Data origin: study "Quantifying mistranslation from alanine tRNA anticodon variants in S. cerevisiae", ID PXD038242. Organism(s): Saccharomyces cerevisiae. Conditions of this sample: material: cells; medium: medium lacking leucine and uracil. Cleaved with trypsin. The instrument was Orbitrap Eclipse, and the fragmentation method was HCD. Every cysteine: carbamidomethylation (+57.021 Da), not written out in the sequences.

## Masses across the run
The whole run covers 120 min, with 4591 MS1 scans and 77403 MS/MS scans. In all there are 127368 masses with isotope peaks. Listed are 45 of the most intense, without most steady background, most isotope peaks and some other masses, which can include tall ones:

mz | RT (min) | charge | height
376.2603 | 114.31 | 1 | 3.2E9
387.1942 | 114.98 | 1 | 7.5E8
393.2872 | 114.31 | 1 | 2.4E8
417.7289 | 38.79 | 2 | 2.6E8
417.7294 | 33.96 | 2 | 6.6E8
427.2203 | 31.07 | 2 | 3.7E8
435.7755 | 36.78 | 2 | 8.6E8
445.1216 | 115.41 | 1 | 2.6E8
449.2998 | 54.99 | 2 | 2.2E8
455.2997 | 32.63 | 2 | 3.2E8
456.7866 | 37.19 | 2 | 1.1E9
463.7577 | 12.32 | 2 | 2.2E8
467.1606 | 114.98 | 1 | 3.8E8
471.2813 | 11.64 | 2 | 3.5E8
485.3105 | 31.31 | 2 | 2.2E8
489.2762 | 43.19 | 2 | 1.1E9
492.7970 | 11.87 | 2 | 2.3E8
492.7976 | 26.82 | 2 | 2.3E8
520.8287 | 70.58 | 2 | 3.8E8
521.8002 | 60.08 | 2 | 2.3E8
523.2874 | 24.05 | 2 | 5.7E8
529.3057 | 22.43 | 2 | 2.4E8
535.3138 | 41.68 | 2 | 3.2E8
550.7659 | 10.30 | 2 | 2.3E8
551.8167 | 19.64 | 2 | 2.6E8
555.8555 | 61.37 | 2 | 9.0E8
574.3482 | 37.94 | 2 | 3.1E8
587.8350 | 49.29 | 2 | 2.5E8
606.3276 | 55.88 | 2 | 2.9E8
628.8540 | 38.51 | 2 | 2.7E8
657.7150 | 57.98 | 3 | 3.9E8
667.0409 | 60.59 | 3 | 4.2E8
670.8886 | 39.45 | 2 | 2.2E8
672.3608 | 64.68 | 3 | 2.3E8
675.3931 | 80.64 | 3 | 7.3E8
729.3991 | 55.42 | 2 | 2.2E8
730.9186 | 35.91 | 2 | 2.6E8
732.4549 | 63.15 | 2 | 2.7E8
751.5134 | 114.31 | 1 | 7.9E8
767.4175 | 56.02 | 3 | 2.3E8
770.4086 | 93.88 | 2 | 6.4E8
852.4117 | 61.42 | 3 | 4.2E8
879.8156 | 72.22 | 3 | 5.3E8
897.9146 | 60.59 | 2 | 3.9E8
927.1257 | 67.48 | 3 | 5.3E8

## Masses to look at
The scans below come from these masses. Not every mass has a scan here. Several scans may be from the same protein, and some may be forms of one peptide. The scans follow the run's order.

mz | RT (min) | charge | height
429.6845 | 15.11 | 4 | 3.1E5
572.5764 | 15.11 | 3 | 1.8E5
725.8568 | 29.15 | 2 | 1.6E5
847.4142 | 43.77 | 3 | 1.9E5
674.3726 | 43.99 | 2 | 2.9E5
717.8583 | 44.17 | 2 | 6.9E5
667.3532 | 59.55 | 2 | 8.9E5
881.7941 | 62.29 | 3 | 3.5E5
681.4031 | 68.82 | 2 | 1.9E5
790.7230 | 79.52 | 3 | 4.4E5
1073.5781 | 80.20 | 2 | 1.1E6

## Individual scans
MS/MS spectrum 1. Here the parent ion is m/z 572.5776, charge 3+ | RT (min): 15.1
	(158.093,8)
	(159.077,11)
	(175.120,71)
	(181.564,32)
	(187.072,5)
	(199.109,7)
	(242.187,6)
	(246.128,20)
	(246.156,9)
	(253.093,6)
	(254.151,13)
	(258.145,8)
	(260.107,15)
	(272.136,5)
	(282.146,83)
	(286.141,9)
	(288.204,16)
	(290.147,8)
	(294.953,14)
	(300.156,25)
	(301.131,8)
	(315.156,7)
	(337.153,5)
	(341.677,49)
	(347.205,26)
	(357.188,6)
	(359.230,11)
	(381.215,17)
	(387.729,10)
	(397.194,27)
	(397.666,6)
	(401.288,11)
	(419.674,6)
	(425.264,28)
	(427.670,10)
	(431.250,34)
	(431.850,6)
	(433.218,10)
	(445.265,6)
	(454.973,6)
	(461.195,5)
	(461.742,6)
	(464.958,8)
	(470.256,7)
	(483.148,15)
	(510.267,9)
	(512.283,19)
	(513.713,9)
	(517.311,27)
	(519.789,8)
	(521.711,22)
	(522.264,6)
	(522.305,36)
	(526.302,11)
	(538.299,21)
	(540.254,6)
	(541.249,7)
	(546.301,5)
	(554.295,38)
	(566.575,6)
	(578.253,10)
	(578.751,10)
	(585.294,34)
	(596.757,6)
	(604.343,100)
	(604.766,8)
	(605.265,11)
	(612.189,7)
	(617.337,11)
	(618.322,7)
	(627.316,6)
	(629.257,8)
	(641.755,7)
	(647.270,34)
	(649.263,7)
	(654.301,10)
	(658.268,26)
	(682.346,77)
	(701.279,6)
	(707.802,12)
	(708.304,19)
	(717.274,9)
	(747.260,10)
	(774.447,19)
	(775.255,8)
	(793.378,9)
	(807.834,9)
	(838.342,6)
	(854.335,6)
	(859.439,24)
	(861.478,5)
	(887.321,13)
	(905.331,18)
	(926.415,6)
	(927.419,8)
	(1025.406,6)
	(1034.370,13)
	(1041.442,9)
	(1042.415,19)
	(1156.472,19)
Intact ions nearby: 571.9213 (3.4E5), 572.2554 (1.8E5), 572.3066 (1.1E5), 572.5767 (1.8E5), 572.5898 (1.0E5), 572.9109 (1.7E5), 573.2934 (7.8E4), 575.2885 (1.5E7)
Top candidate: TGTYHDDDEPCHLR [99%]
From: Probable electron transfer flavoprotein-ubiquinone oxidoreductase, mitochondrial (CIR2, Q08822)
Labelled peaks: y(1)-NH3 at 158.09 | b(2) at 159.08 | y(1) at 175.12 | y(2) at 288.20 | y(5)^2 at 341.68 | y(6)-H2O^2 at 397.19 | y(3) at 425.26 | int(HDDD) at 483.15 | precursor-H2O^3 at 566.58 | y(4) at 585.29 | y(10)^2 at 647.27 | y(5) at 682.35 | y(6)-H2O at 793.38 | y(13)^2 at 807.83 | b(8)-H2O at 887.32 | b(8) at 905.33 | y(7) at 926.42 | b(9) at 1034.37 | y(8) at 1041.44 | y(9) at 1156.47

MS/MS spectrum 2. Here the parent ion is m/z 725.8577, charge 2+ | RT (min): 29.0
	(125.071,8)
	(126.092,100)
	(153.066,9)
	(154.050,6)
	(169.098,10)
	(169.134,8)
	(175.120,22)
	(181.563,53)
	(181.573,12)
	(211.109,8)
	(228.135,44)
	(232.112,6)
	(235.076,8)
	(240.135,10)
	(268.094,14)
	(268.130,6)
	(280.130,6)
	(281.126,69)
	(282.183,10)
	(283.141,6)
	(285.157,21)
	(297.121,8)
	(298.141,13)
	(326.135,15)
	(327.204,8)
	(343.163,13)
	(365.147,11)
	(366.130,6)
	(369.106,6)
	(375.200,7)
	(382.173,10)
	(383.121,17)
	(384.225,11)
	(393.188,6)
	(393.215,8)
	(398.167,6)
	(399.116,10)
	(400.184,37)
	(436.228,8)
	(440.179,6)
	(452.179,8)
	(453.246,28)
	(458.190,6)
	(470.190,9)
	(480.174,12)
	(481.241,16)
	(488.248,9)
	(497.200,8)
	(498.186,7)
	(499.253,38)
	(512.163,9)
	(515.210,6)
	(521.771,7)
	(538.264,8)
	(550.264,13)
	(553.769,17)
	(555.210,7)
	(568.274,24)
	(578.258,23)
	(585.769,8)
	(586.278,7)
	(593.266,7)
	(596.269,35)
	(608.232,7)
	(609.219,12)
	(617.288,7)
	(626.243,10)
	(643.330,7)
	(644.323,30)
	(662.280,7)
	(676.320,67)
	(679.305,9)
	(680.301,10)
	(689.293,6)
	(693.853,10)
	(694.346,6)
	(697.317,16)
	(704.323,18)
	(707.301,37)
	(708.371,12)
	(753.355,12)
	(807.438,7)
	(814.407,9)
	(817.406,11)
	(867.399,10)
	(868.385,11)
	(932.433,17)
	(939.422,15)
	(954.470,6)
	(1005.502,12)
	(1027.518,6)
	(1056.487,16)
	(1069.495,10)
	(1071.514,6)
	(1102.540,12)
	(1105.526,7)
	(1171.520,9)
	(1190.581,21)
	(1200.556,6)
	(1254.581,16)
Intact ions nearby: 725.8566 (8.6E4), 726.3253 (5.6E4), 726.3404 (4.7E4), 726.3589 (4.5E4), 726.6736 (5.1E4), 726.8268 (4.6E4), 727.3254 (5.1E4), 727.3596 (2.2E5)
Top candidate: VPGQDM[Oxidation]VK[Acetyl]YAER [90%]
From: Probable electron transfer flavoprotein-ubiquinone oxidoreductase, mitochondrial (CIR2, Q08822)
Labelled peaks: imm K(ac)-NH3 at 126.09 | a(2) at 169.13 | y(1) at 175.12 | y(3) at 375.20 | y(4) at 538.26 | y(11)-CH4SO^2 at 644.32 | y(11)^2 at 676.32 | precursor-CH4SO^2 at 693.85 | y(5) at 708.37 | y(6) at 807.44 | y(7) at 954.47 | y(8)-CH4SO at 1005.50 | y(8) at 1069.50 | y(10)-CH4SO at 1190.58 | y(10) at 1254.58

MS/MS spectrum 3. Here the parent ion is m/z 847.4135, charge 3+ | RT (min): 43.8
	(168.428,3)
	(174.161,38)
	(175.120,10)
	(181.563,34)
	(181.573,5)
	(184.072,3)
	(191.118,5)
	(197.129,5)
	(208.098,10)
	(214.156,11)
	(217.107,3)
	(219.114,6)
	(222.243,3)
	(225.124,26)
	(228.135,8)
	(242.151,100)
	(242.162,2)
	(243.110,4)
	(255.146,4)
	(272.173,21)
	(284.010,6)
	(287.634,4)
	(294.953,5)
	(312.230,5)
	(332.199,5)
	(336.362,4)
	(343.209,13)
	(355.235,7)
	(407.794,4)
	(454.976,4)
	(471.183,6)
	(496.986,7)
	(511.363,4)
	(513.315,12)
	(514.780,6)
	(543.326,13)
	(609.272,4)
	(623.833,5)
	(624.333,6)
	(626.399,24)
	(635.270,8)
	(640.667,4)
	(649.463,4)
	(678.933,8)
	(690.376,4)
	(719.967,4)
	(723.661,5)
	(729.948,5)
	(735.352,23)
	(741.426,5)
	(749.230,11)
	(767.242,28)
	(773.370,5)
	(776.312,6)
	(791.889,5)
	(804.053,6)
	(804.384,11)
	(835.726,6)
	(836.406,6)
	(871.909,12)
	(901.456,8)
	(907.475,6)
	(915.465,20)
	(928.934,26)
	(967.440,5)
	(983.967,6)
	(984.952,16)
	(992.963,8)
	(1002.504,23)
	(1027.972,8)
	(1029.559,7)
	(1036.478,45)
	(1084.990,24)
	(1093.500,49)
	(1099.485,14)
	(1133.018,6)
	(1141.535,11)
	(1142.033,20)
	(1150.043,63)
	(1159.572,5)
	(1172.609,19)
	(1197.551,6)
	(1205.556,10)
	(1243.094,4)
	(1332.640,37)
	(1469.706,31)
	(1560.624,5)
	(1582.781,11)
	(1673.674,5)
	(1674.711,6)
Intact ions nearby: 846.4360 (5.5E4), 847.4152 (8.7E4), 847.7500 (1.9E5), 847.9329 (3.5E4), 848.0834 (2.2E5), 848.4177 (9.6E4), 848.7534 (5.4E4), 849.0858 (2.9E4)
Top candidate: LQINSQNCIHCK[Acetyl]TCDIK[Acetyl]APR [90%]
From: Probable electron transfer flavoprotein-ubiquinone oxidoreductase, mitochondrial (CIR2, Q08822)
Labelled peaks: y(1) at 175.12 | a(2) at 214.16 | b(2)-NH3 at 225.12 | int(IN) at 228.14 | b(2) at 242.15 | int(QN) at 243.11 | y(2)-NH3 at 255.15 | y(2) at 272.17 | y(3) at 343.21 | b(3) at 355.24 | y(4) at 513.32 | y(5) at 626.40 | y(11)^2 at 735.35 | y(6) at 741.43 | y(12)^2 at 791.89 | y(13)^2 at 871.91 | y(7) at 901.46 | y(14)^2 at 928.93 | y(15)^2 at 992.96 | y(8) at 1002.50 | y(16)-NH3^2 at 1027.97 | y(16)^2 at 1036.48 | y(17)-NH3^2 at 1084.99 | y(17)^2 at 1093.50 | y(18)-NH3^2 at 1141.54 | y(18)-NH3^2+i at 1142.03 | y(18)^2 at 1150.04 | y(9) at 1172.61 | y(19)-NH3^2 at 1205.56 | y(10) at 1332.64 | y(11) at 1469.71 | y(12) at 1582.78

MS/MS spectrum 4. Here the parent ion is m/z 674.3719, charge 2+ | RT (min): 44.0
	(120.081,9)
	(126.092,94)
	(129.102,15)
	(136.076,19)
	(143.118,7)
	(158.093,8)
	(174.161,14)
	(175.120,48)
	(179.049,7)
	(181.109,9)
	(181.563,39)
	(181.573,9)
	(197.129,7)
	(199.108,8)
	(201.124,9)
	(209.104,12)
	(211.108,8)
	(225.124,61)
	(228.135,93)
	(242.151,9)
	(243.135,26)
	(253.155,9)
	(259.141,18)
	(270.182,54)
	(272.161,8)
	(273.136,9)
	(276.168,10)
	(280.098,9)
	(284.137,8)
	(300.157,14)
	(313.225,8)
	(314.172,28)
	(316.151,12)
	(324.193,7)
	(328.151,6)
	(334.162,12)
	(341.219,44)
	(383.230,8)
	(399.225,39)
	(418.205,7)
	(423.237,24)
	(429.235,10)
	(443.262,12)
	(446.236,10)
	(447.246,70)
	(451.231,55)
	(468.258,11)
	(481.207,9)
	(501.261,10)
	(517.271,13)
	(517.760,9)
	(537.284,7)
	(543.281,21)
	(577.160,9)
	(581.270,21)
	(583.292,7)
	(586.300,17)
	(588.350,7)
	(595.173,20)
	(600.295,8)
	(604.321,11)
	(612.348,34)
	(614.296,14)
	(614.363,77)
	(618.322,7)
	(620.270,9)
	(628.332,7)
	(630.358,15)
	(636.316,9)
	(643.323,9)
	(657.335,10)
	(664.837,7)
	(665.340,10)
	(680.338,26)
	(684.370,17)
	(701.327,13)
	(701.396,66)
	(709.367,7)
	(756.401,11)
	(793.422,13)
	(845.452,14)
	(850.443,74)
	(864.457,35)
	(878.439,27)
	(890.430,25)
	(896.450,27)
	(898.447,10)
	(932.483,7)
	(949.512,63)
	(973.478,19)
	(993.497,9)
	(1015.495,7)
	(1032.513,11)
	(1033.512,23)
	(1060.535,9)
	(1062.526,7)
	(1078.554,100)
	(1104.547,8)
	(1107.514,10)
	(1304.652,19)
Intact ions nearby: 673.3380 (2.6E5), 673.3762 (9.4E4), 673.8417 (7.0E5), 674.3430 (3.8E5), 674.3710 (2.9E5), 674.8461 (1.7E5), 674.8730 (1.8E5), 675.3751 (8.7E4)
Top candidate: VK[Acetyl]EVGLVYNER [98%]
From: 6-phosphofructo-2-kinase 1 (PFK26, P40433)
Labelled peaks: imm K(ac)-NH3 at 126.09 | imm Y at 136.08 | imm K(ac) at 143.12 | y(1)-NH3 at 158.09 | y(1) at 175.12 | b(2)-NH3 at 253.16 | b(2) at 270.18 | b(3) at 399.23 | y(3) at 418.21 | y(4) at 581.27 | y(5) at 680.34 | y(6) at 793.42 | y(7) at 850.44 | y(8)-NH3 at 932.48 | y(8) at 949.51 | y(9) at 1078.55

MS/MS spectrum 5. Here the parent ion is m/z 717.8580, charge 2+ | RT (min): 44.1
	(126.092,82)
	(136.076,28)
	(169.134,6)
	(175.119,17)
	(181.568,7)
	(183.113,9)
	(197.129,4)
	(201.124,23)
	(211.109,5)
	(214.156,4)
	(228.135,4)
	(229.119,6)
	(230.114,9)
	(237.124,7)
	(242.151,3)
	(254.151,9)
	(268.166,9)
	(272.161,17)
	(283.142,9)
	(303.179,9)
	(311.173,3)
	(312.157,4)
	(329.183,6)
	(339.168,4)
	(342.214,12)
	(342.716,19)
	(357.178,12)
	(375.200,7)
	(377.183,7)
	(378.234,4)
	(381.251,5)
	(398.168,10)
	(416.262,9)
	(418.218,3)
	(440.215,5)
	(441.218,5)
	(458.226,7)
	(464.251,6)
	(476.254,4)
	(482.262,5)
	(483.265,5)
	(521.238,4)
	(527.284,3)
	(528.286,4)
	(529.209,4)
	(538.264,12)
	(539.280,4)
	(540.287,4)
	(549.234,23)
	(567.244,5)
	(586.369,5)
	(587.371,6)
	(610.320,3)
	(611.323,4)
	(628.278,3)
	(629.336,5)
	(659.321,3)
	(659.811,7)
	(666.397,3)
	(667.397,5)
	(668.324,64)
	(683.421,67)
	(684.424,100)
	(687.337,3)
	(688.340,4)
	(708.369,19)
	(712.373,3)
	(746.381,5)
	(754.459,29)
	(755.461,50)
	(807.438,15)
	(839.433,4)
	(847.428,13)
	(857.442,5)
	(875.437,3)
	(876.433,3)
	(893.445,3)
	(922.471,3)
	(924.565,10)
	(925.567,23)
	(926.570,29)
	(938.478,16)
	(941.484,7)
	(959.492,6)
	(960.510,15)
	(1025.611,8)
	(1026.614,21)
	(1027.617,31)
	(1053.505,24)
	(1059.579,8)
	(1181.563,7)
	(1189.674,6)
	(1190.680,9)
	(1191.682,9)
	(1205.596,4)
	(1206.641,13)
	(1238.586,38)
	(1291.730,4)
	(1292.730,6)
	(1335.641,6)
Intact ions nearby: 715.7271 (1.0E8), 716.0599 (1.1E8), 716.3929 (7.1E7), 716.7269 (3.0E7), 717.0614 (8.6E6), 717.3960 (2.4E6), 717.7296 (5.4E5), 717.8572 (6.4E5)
Compared with scan 2, this peptide measures about 16.00 Da lighter. Recurring here: scan 2's y(1), y(3), y(4), y(5) and y(6). Shifted by that mass, divided by the ion's charge: that scan's y(7) to 938.48, y(8) to 1053.51, y(10) to 1238.59, y(11)^2 to 668.32.
Top candidate: VPGQDMVK[Acetyl]YAER [99%]
From: Probable electron transfer flavoprotein-ubiquinone oxidoreductase, mitochondrial (CIR2, Q08822)
Labelled peaks: imm K(ac)-NH3 at 126.09 | imm Y at 136.08 | a(2) at 169.13 | y(1) at 175.12 | b(2) at 197.13 | b(3) at 254.15 | int(PGQ) at 283.14 | y(3) at 375.20 | int(PGQD) at 398.17 | y(4)-NH3 at 521.24 | int(PGQDM) at 529.21 | y(4) at 538.26 | b(6) at 628.28 | y(11)-H2O^2 at 659.32 | y(11)-NH3^2 at 659.81 | y(11)^2 at 668.32 | y(5) at 708.37 | y(6) at 807.44 | y(7) at 938.48 | y(8) at 1053.51 | y(9) at 1181.56 | y(10) at 1238.59 | y(11) at 1335.64

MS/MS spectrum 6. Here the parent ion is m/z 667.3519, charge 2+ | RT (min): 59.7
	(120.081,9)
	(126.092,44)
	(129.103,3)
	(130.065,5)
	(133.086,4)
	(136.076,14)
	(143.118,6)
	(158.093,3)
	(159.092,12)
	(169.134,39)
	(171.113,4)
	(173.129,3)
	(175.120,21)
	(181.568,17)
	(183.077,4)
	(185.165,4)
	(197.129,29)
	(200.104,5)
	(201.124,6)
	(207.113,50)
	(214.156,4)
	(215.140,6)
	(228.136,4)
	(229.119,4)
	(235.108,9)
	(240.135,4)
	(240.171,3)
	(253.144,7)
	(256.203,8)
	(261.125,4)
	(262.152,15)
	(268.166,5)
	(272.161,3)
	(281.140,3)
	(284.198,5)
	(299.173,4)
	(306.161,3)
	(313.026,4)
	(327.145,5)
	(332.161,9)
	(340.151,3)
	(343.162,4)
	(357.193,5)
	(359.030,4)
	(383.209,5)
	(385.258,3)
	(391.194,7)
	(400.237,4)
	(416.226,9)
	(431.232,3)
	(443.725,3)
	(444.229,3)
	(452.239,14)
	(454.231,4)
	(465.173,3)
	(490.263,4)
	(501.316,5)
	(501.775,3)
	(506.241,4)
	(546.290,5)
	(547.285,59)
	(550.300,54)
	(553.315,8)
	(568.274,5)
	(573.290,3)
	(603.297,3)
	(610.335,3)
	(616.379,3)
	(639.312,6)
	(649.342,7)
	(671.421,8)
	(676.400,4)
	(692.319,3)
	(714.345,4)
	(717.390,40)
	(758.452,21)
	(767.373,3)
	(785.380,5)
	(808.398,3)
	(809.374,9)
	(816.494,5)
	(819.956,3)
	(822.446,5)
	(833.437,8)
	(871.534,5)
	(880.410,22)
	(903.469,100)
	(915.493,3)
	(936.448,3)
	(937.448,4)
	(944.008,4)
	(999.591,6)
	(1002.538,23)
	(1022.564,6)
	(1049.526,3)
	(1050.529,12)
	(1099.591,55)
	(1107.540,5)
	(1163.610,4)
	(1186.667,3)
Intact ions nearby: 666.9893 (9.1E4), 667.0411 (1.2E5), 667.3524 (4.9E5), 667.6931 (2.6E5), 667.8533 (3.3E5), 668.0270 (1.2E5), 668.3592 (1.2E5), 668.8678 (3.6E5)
Top candidate: SFPVWK[Acetyl]GVESR [99%]
From: Probable electron transfer flavoprotein-ubiquinone oxidoreductase, mitochondrial (CIR2, Q08822)
Labelled peaks: imm F at 120.08 | imm K(ac)-NH3 at 126.09 | imm K(ac) at 143.12 | y(1)-NH3 at 158.09 | imm W at 159.09 | int(PV-CO) at 169.13 | y(1) at 175.12 | int(PV) at 197.13 | int(VE-CO) at 201.12 | a(2) at 207.11 | int(K[Acetyl]G) at 228.14 | int(VE) at 229.12 | b(2) at 235.11 | y(2) at 262.15 | b(3) at 332.16 | int(WK[Acetyl]) at 357.19 | int(PVW) at 383.21 | y(3) at 391.19 | b(4) at 431.23 | y(7)-NH3^2 at 443.73 | y(7)-NH3^2+i at 444.23 | y(7)^2 at 452.24 | y(4) at 490.26 | y(8)^2 at 501.78 | y(5) at 547.29 | y(9)^2 at 550.30 | int(PVWK[Acetyl]) at 553.32 | int(PVWK[Acetyl]G) at 610.34 | y(6) at 717.39 | y(7) at 903.47 | y(8) at 1002.54 | y(9) at 1099.59

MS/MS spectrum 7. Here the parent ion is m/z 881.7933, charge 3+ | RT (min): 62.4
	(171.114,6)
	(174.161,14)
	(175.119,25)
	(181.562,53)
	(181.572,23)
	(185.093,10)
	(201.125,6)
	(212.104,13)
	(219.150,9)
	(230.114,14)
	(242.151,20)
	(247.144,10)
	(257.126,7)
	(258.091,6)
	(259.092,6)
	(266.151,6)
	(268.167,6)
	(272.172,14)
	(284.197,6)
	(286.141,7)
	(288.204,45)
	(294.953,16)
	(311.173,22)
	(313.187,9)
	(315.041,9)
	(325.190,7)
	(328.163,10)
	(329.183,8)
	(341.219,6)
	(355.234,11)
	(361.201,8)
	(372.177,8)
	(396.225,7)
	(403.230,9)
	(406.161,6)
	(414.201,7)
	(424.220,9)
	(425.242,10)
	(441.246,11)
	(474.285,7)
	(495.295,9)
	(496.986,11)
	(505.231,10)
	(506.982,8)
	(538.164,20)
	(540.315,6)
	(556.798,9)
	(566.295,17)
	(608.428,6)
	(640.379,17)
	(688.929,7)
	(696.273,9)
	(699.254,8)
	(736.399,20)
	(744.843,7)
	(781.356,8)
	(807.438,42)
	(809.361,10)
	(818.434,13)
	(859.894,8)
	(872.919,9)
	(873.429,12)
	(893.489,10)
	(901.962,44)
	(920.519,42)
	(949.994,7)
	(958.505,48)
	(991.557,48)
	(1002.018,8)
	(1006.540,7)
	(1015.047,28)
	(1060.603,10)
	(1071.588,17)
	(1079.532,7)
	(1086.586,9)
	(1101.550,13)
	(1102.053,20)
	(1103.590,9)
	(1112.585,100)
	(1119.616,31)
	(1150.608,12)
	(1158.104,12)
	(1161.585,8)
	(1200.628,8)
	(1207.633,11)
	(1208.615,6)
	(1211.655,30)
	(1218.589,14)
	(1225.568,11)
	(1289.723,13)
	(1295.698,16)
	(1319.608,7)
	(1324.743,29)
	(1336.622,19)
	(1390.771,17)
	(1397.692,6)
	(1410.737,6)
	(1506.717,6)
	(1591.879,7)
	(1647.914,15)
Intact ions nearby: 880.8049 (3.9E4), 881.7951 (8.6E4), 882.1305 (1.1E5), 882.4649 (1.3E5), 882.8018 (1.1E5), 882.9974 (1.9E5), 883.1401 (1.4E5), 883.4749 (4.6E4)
Top candidate: QTVLAEGCHGSLTK[Acetyl]QALAK[Acetyl]YDLR [90%]
From: Probable electron transfer flavoprotein-ubiquinone oxidoreductase, mitochondrial (CIR2, Q08822)
Labelled peaks: y(1) at 175.12 | b(2)-H2O at 212.10 | b(2) at 230.11 | int(VLA) at 284.20 | y(2) at 288.20 | b(3)-H2O at 311.17 | int(QAL) at 313.19 | b(3) at 329.18 | int(LAK[Acetyl]) at 355.23 | y(3) at 403.23 | b(4)-NH3 at 425.24 | b(5)-H2O at 495.30 | y(4) at 566.30 | y(5) at 736.40 | y(6) at 807.44 | y(7) at 920.52 | y(8) at 991.56 | y(19)^2 at 1101.55 | y(19)^2+i at 1102.05 | y(9) at 1119.62 | y(20)^2 at 1158.10 | y(21)^2 at 1207.63 | y(10) at 1289.72 | b(13)-H2O at 1336.62 | y(11) at 1390.77 | y(14) at 1647.91

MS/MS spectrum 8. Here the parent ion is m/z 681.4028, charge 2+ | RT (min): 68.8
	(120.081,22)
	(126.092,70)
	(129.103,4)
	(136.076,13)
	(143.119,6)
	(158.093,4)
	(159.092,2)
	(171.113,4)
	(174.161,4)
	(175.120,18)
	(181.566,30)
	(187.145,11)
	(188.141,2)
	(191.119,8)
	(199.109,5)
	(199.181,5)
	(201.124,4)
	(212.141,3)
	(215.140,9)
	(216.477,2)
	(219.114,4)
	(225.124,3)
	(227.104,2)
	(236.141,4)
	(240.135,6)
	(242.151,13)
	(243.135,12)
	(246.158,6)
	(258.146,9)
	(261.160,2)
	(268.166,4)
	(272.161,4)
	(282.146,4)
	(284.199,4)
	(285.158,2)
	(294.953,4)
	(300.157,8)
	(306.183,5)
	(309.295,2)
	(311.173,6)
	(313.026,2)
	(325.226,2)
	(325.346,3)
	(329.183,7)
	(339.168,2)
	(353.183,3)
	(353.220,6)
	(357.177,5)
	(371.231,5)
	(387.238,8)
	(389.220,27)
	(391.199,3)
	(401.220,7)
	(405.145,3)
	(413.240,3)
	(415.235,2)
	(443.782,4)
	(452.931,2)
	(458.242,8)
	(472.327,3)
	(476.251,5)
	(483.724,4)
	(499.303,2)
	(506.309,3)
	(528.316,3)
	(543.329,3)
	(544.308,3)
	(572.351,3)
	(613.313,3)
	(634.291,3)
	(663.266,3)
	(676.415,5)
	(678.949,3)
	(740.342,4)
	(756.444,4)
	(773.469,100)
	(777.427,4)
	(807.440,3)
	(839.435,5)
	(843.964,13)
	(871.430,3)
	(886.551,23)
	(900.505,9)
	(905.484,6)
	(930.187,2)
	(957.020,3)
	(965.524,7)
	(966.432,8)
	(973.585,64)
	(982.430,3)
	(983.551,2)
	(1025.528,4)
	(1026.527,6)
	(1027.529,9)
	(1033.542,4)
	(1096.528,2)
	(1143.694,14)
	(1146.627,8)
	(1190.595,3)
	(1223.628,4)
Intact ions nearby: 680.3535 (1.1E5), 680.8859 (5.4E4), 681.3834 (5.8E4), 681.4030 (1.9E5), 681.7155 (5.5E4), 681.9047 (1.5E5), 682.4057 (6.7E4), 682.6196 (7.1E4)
Top candidate: FAK[Acetyl]SLPK[Acetyl]FIAR [90%]
From: 6-phosphofructo-2-kinase 1 (PFK26, P40433)
Labelled peaks: imm F at 120.08 | imm K(ac)-NH3 at 126.09 | imm K(ac) at 143.12 | y(1)-NH3 at 158.09 | y(1) at 175.12 | a(2) at 191.12 | int(SL) at 201.12 | b(2) at 219.11 | int(K[Acetyl]S-H2O) at 240.14 | int(AK[Acetyl]) at 242.15 | y(2) at 246.16 | int(K[Acetyl]S) at 258.15 | int(FI) at 261.16 | int(PK[Acetyl]) at 268.17 | int(AK[Acetyl]S-H2O) at 311.17 | int(AK[Acetyl]S) at 329.18 | int(K[Acetyl]SL-H2O) at 353.22 | int(K[Acetyl]SL) at 371.23 | y(6)^2 at 387.24 | b(3) at 389.22 | int(PK[Acetyl]F) at 415.24 | y(7)^2 at 443.78 | b(4)-H2O at 458.24 | b(4) at 476.25 | y(4) at 506.31 | int(LPK[Acetyl]F) at 528.32 | y(9)^2 at 572.35 | y(5) at 676.42 | y(6)-NH3 at 756.44 | y(6) at 773.47 | y(7) at 886.55 | y(8) at 973.59 | y(9) at 1143.69

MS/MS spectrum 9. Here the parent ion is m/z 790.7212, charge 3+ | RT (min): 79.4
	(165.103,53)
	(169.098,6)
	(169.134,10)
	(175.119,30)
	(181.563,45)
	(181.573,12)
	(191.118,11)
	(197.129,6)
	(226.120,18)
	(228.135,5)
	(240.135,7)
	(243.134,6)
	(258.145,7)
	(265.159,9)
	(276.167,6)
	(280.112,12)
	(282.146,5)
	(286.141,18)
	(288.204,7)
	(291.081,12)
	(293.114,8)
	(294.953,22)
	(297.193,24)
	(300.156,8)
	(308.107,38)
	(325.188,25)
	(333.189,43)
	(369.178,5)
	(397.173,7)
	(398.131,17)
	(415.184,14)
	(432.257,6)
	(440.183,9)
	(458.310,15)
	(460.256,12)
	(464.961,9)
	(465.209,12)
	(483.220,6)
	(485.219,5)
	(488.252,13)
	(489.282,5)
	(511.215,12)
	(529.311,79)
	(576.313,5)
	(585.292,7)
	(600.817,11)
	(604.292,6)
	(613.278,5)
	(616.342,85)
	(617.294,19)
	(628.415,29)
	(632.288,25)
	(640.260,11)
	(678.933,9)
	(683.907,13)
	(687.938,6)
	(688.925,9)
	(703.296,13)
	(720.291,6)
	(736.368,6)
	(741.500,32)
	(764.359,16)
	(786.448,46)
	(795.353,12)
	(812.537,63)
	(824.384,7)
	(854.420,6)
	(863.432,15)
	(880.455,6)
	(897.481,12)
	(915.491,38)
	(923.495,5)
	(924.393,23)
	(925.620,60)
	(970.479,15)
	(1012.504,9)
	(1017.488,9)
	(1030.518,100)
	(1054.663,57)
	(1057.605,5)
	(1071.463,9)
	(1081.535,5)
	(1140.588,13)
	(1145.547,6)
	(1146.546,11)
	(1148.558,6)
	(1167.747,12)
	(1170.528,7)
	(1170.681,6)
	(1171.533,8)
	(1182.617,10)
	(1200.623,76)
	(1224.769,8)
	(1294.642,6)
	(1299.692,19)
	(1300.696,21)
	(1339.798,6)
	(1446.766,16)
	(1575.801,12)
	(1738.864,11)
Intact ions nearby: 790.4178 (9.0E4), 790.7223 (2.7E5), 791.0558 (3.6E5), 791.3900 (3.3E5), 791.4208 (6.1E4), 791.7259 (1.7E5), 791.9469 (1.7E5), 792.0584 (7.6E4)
Top candidate: FCPAGVYEFVK[Acetyl]DEK[Acetyl]SPVGTR [90%]
From: Probable electron transfer flavoprotein-ubiquinone oxidoreductase, mitochondrial (CIR2, Q08822)
Labelled peaks: int(PA) at 169.10 | int(PV-CO) at 169.13 | y(1) at 175.12 | int(PV) at 197.13 | int(PAG) at 226.12 | int(AGV) at 228.14 | int(K[Acetyl]S-H2O) at 240.14 | int(K[Acetyl]S) at 258.15 | y(5)^2 at 265.16 | y(2) at 276.17 | a(2) at 280.11 | int(EK[Acetyl]-H2O) at 282.15 | int(K[Acetyl]D) at 286.14 | int(YE) at 293.11 | int(EK[Acetyl]) at 300.16 | b(2) at 308.11 | int(PAGV) at 325.19 | y(3) at 333.19 | int(K[Acetyl]DE-H2O) at 397.17 | int(K[Acetyl]DE) at 415.18 | y(4) at 432.26 | int(YEF) at 440.18 | int(PAGVY) at 488.25 | y(5) at 529.31 | int(K[Acetyl]DEK[Acetyl]) at 585.29 | y(10)^2 at 600.82 | a(6) at 604.29 | y(6) at 616.34 | int(PAGVYE) at 617.29 | b(6) at 632.29 | y(7) at 786.45 | b(7) at 795.35 | y(8)-H2O at 897.48 | y(8) at 915.49 | b(8) at 924.39 | y(9)-H2O at 1012.50 | y(9) at 1030.52 | b(9) at 1071.46 | b(10) at 1170.53 | b(10)+i at 1171.53 | y(10)-H2O at 1182.62 | y(10) at 1200.62 | y(11) at 1299.69 | y(11)+i at 1300.70 | y(12) at 1446.77 | y(13) at 1575.80 | y(14) at 1738.86

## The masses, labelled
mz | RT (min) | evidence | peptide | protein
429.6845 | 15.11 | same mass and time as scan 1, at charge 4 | TGTYHDDDEPCHLR | CIR2
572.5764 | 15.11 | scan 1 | TGTYHDDDEPCHLR | CIR2
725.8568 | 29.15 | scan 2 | VPGQDM[Oxidation]VK[Acetyl]YAER | CIR2
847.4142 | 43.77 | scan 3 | LQINSQNCIHCK[Acetyl]TCDIK[Acetyl]APR | CIR2
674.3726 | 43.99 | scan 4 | VK[Acetyl]EVGLVYNER | PFK26
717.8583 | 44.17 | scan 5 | VPGQDMVK[Acetyl]YAER | CIR2
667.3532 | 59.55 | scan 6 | SFPVWK[Acetyl]GVESR | CIR2
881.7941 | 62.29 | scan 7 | QTVLAEGCHGSLTK[Acetyl]QALAK[Acetyl]YDLR | CIR2
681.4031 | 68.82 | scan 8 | FAK[Acetyl]SLPK[Acetyl]FIAR | PFK26
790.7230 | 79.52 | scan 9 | FCPAGVYEFVK[Acetyl]DEK[Acetyl]SPVGTR | CIR2
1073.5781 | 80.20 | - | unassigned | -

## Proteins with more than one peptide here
- Scans 1, 2, 3, 5, 6, 7 and 9: 6 peptides of Probable electron transfer flavoprotein-ubiquinone oxidoreductase, mitochondrial (CIR2, Q08822). These scans cover residues 240-262 and 536-612 of its 631 residues.
- Scans 4 and 8: 2 peptides of 6-phosphofructo-2-kinase 1 (PFK26, P40433). These scans cover residues 428-438 and 631-641 of its 827 residues.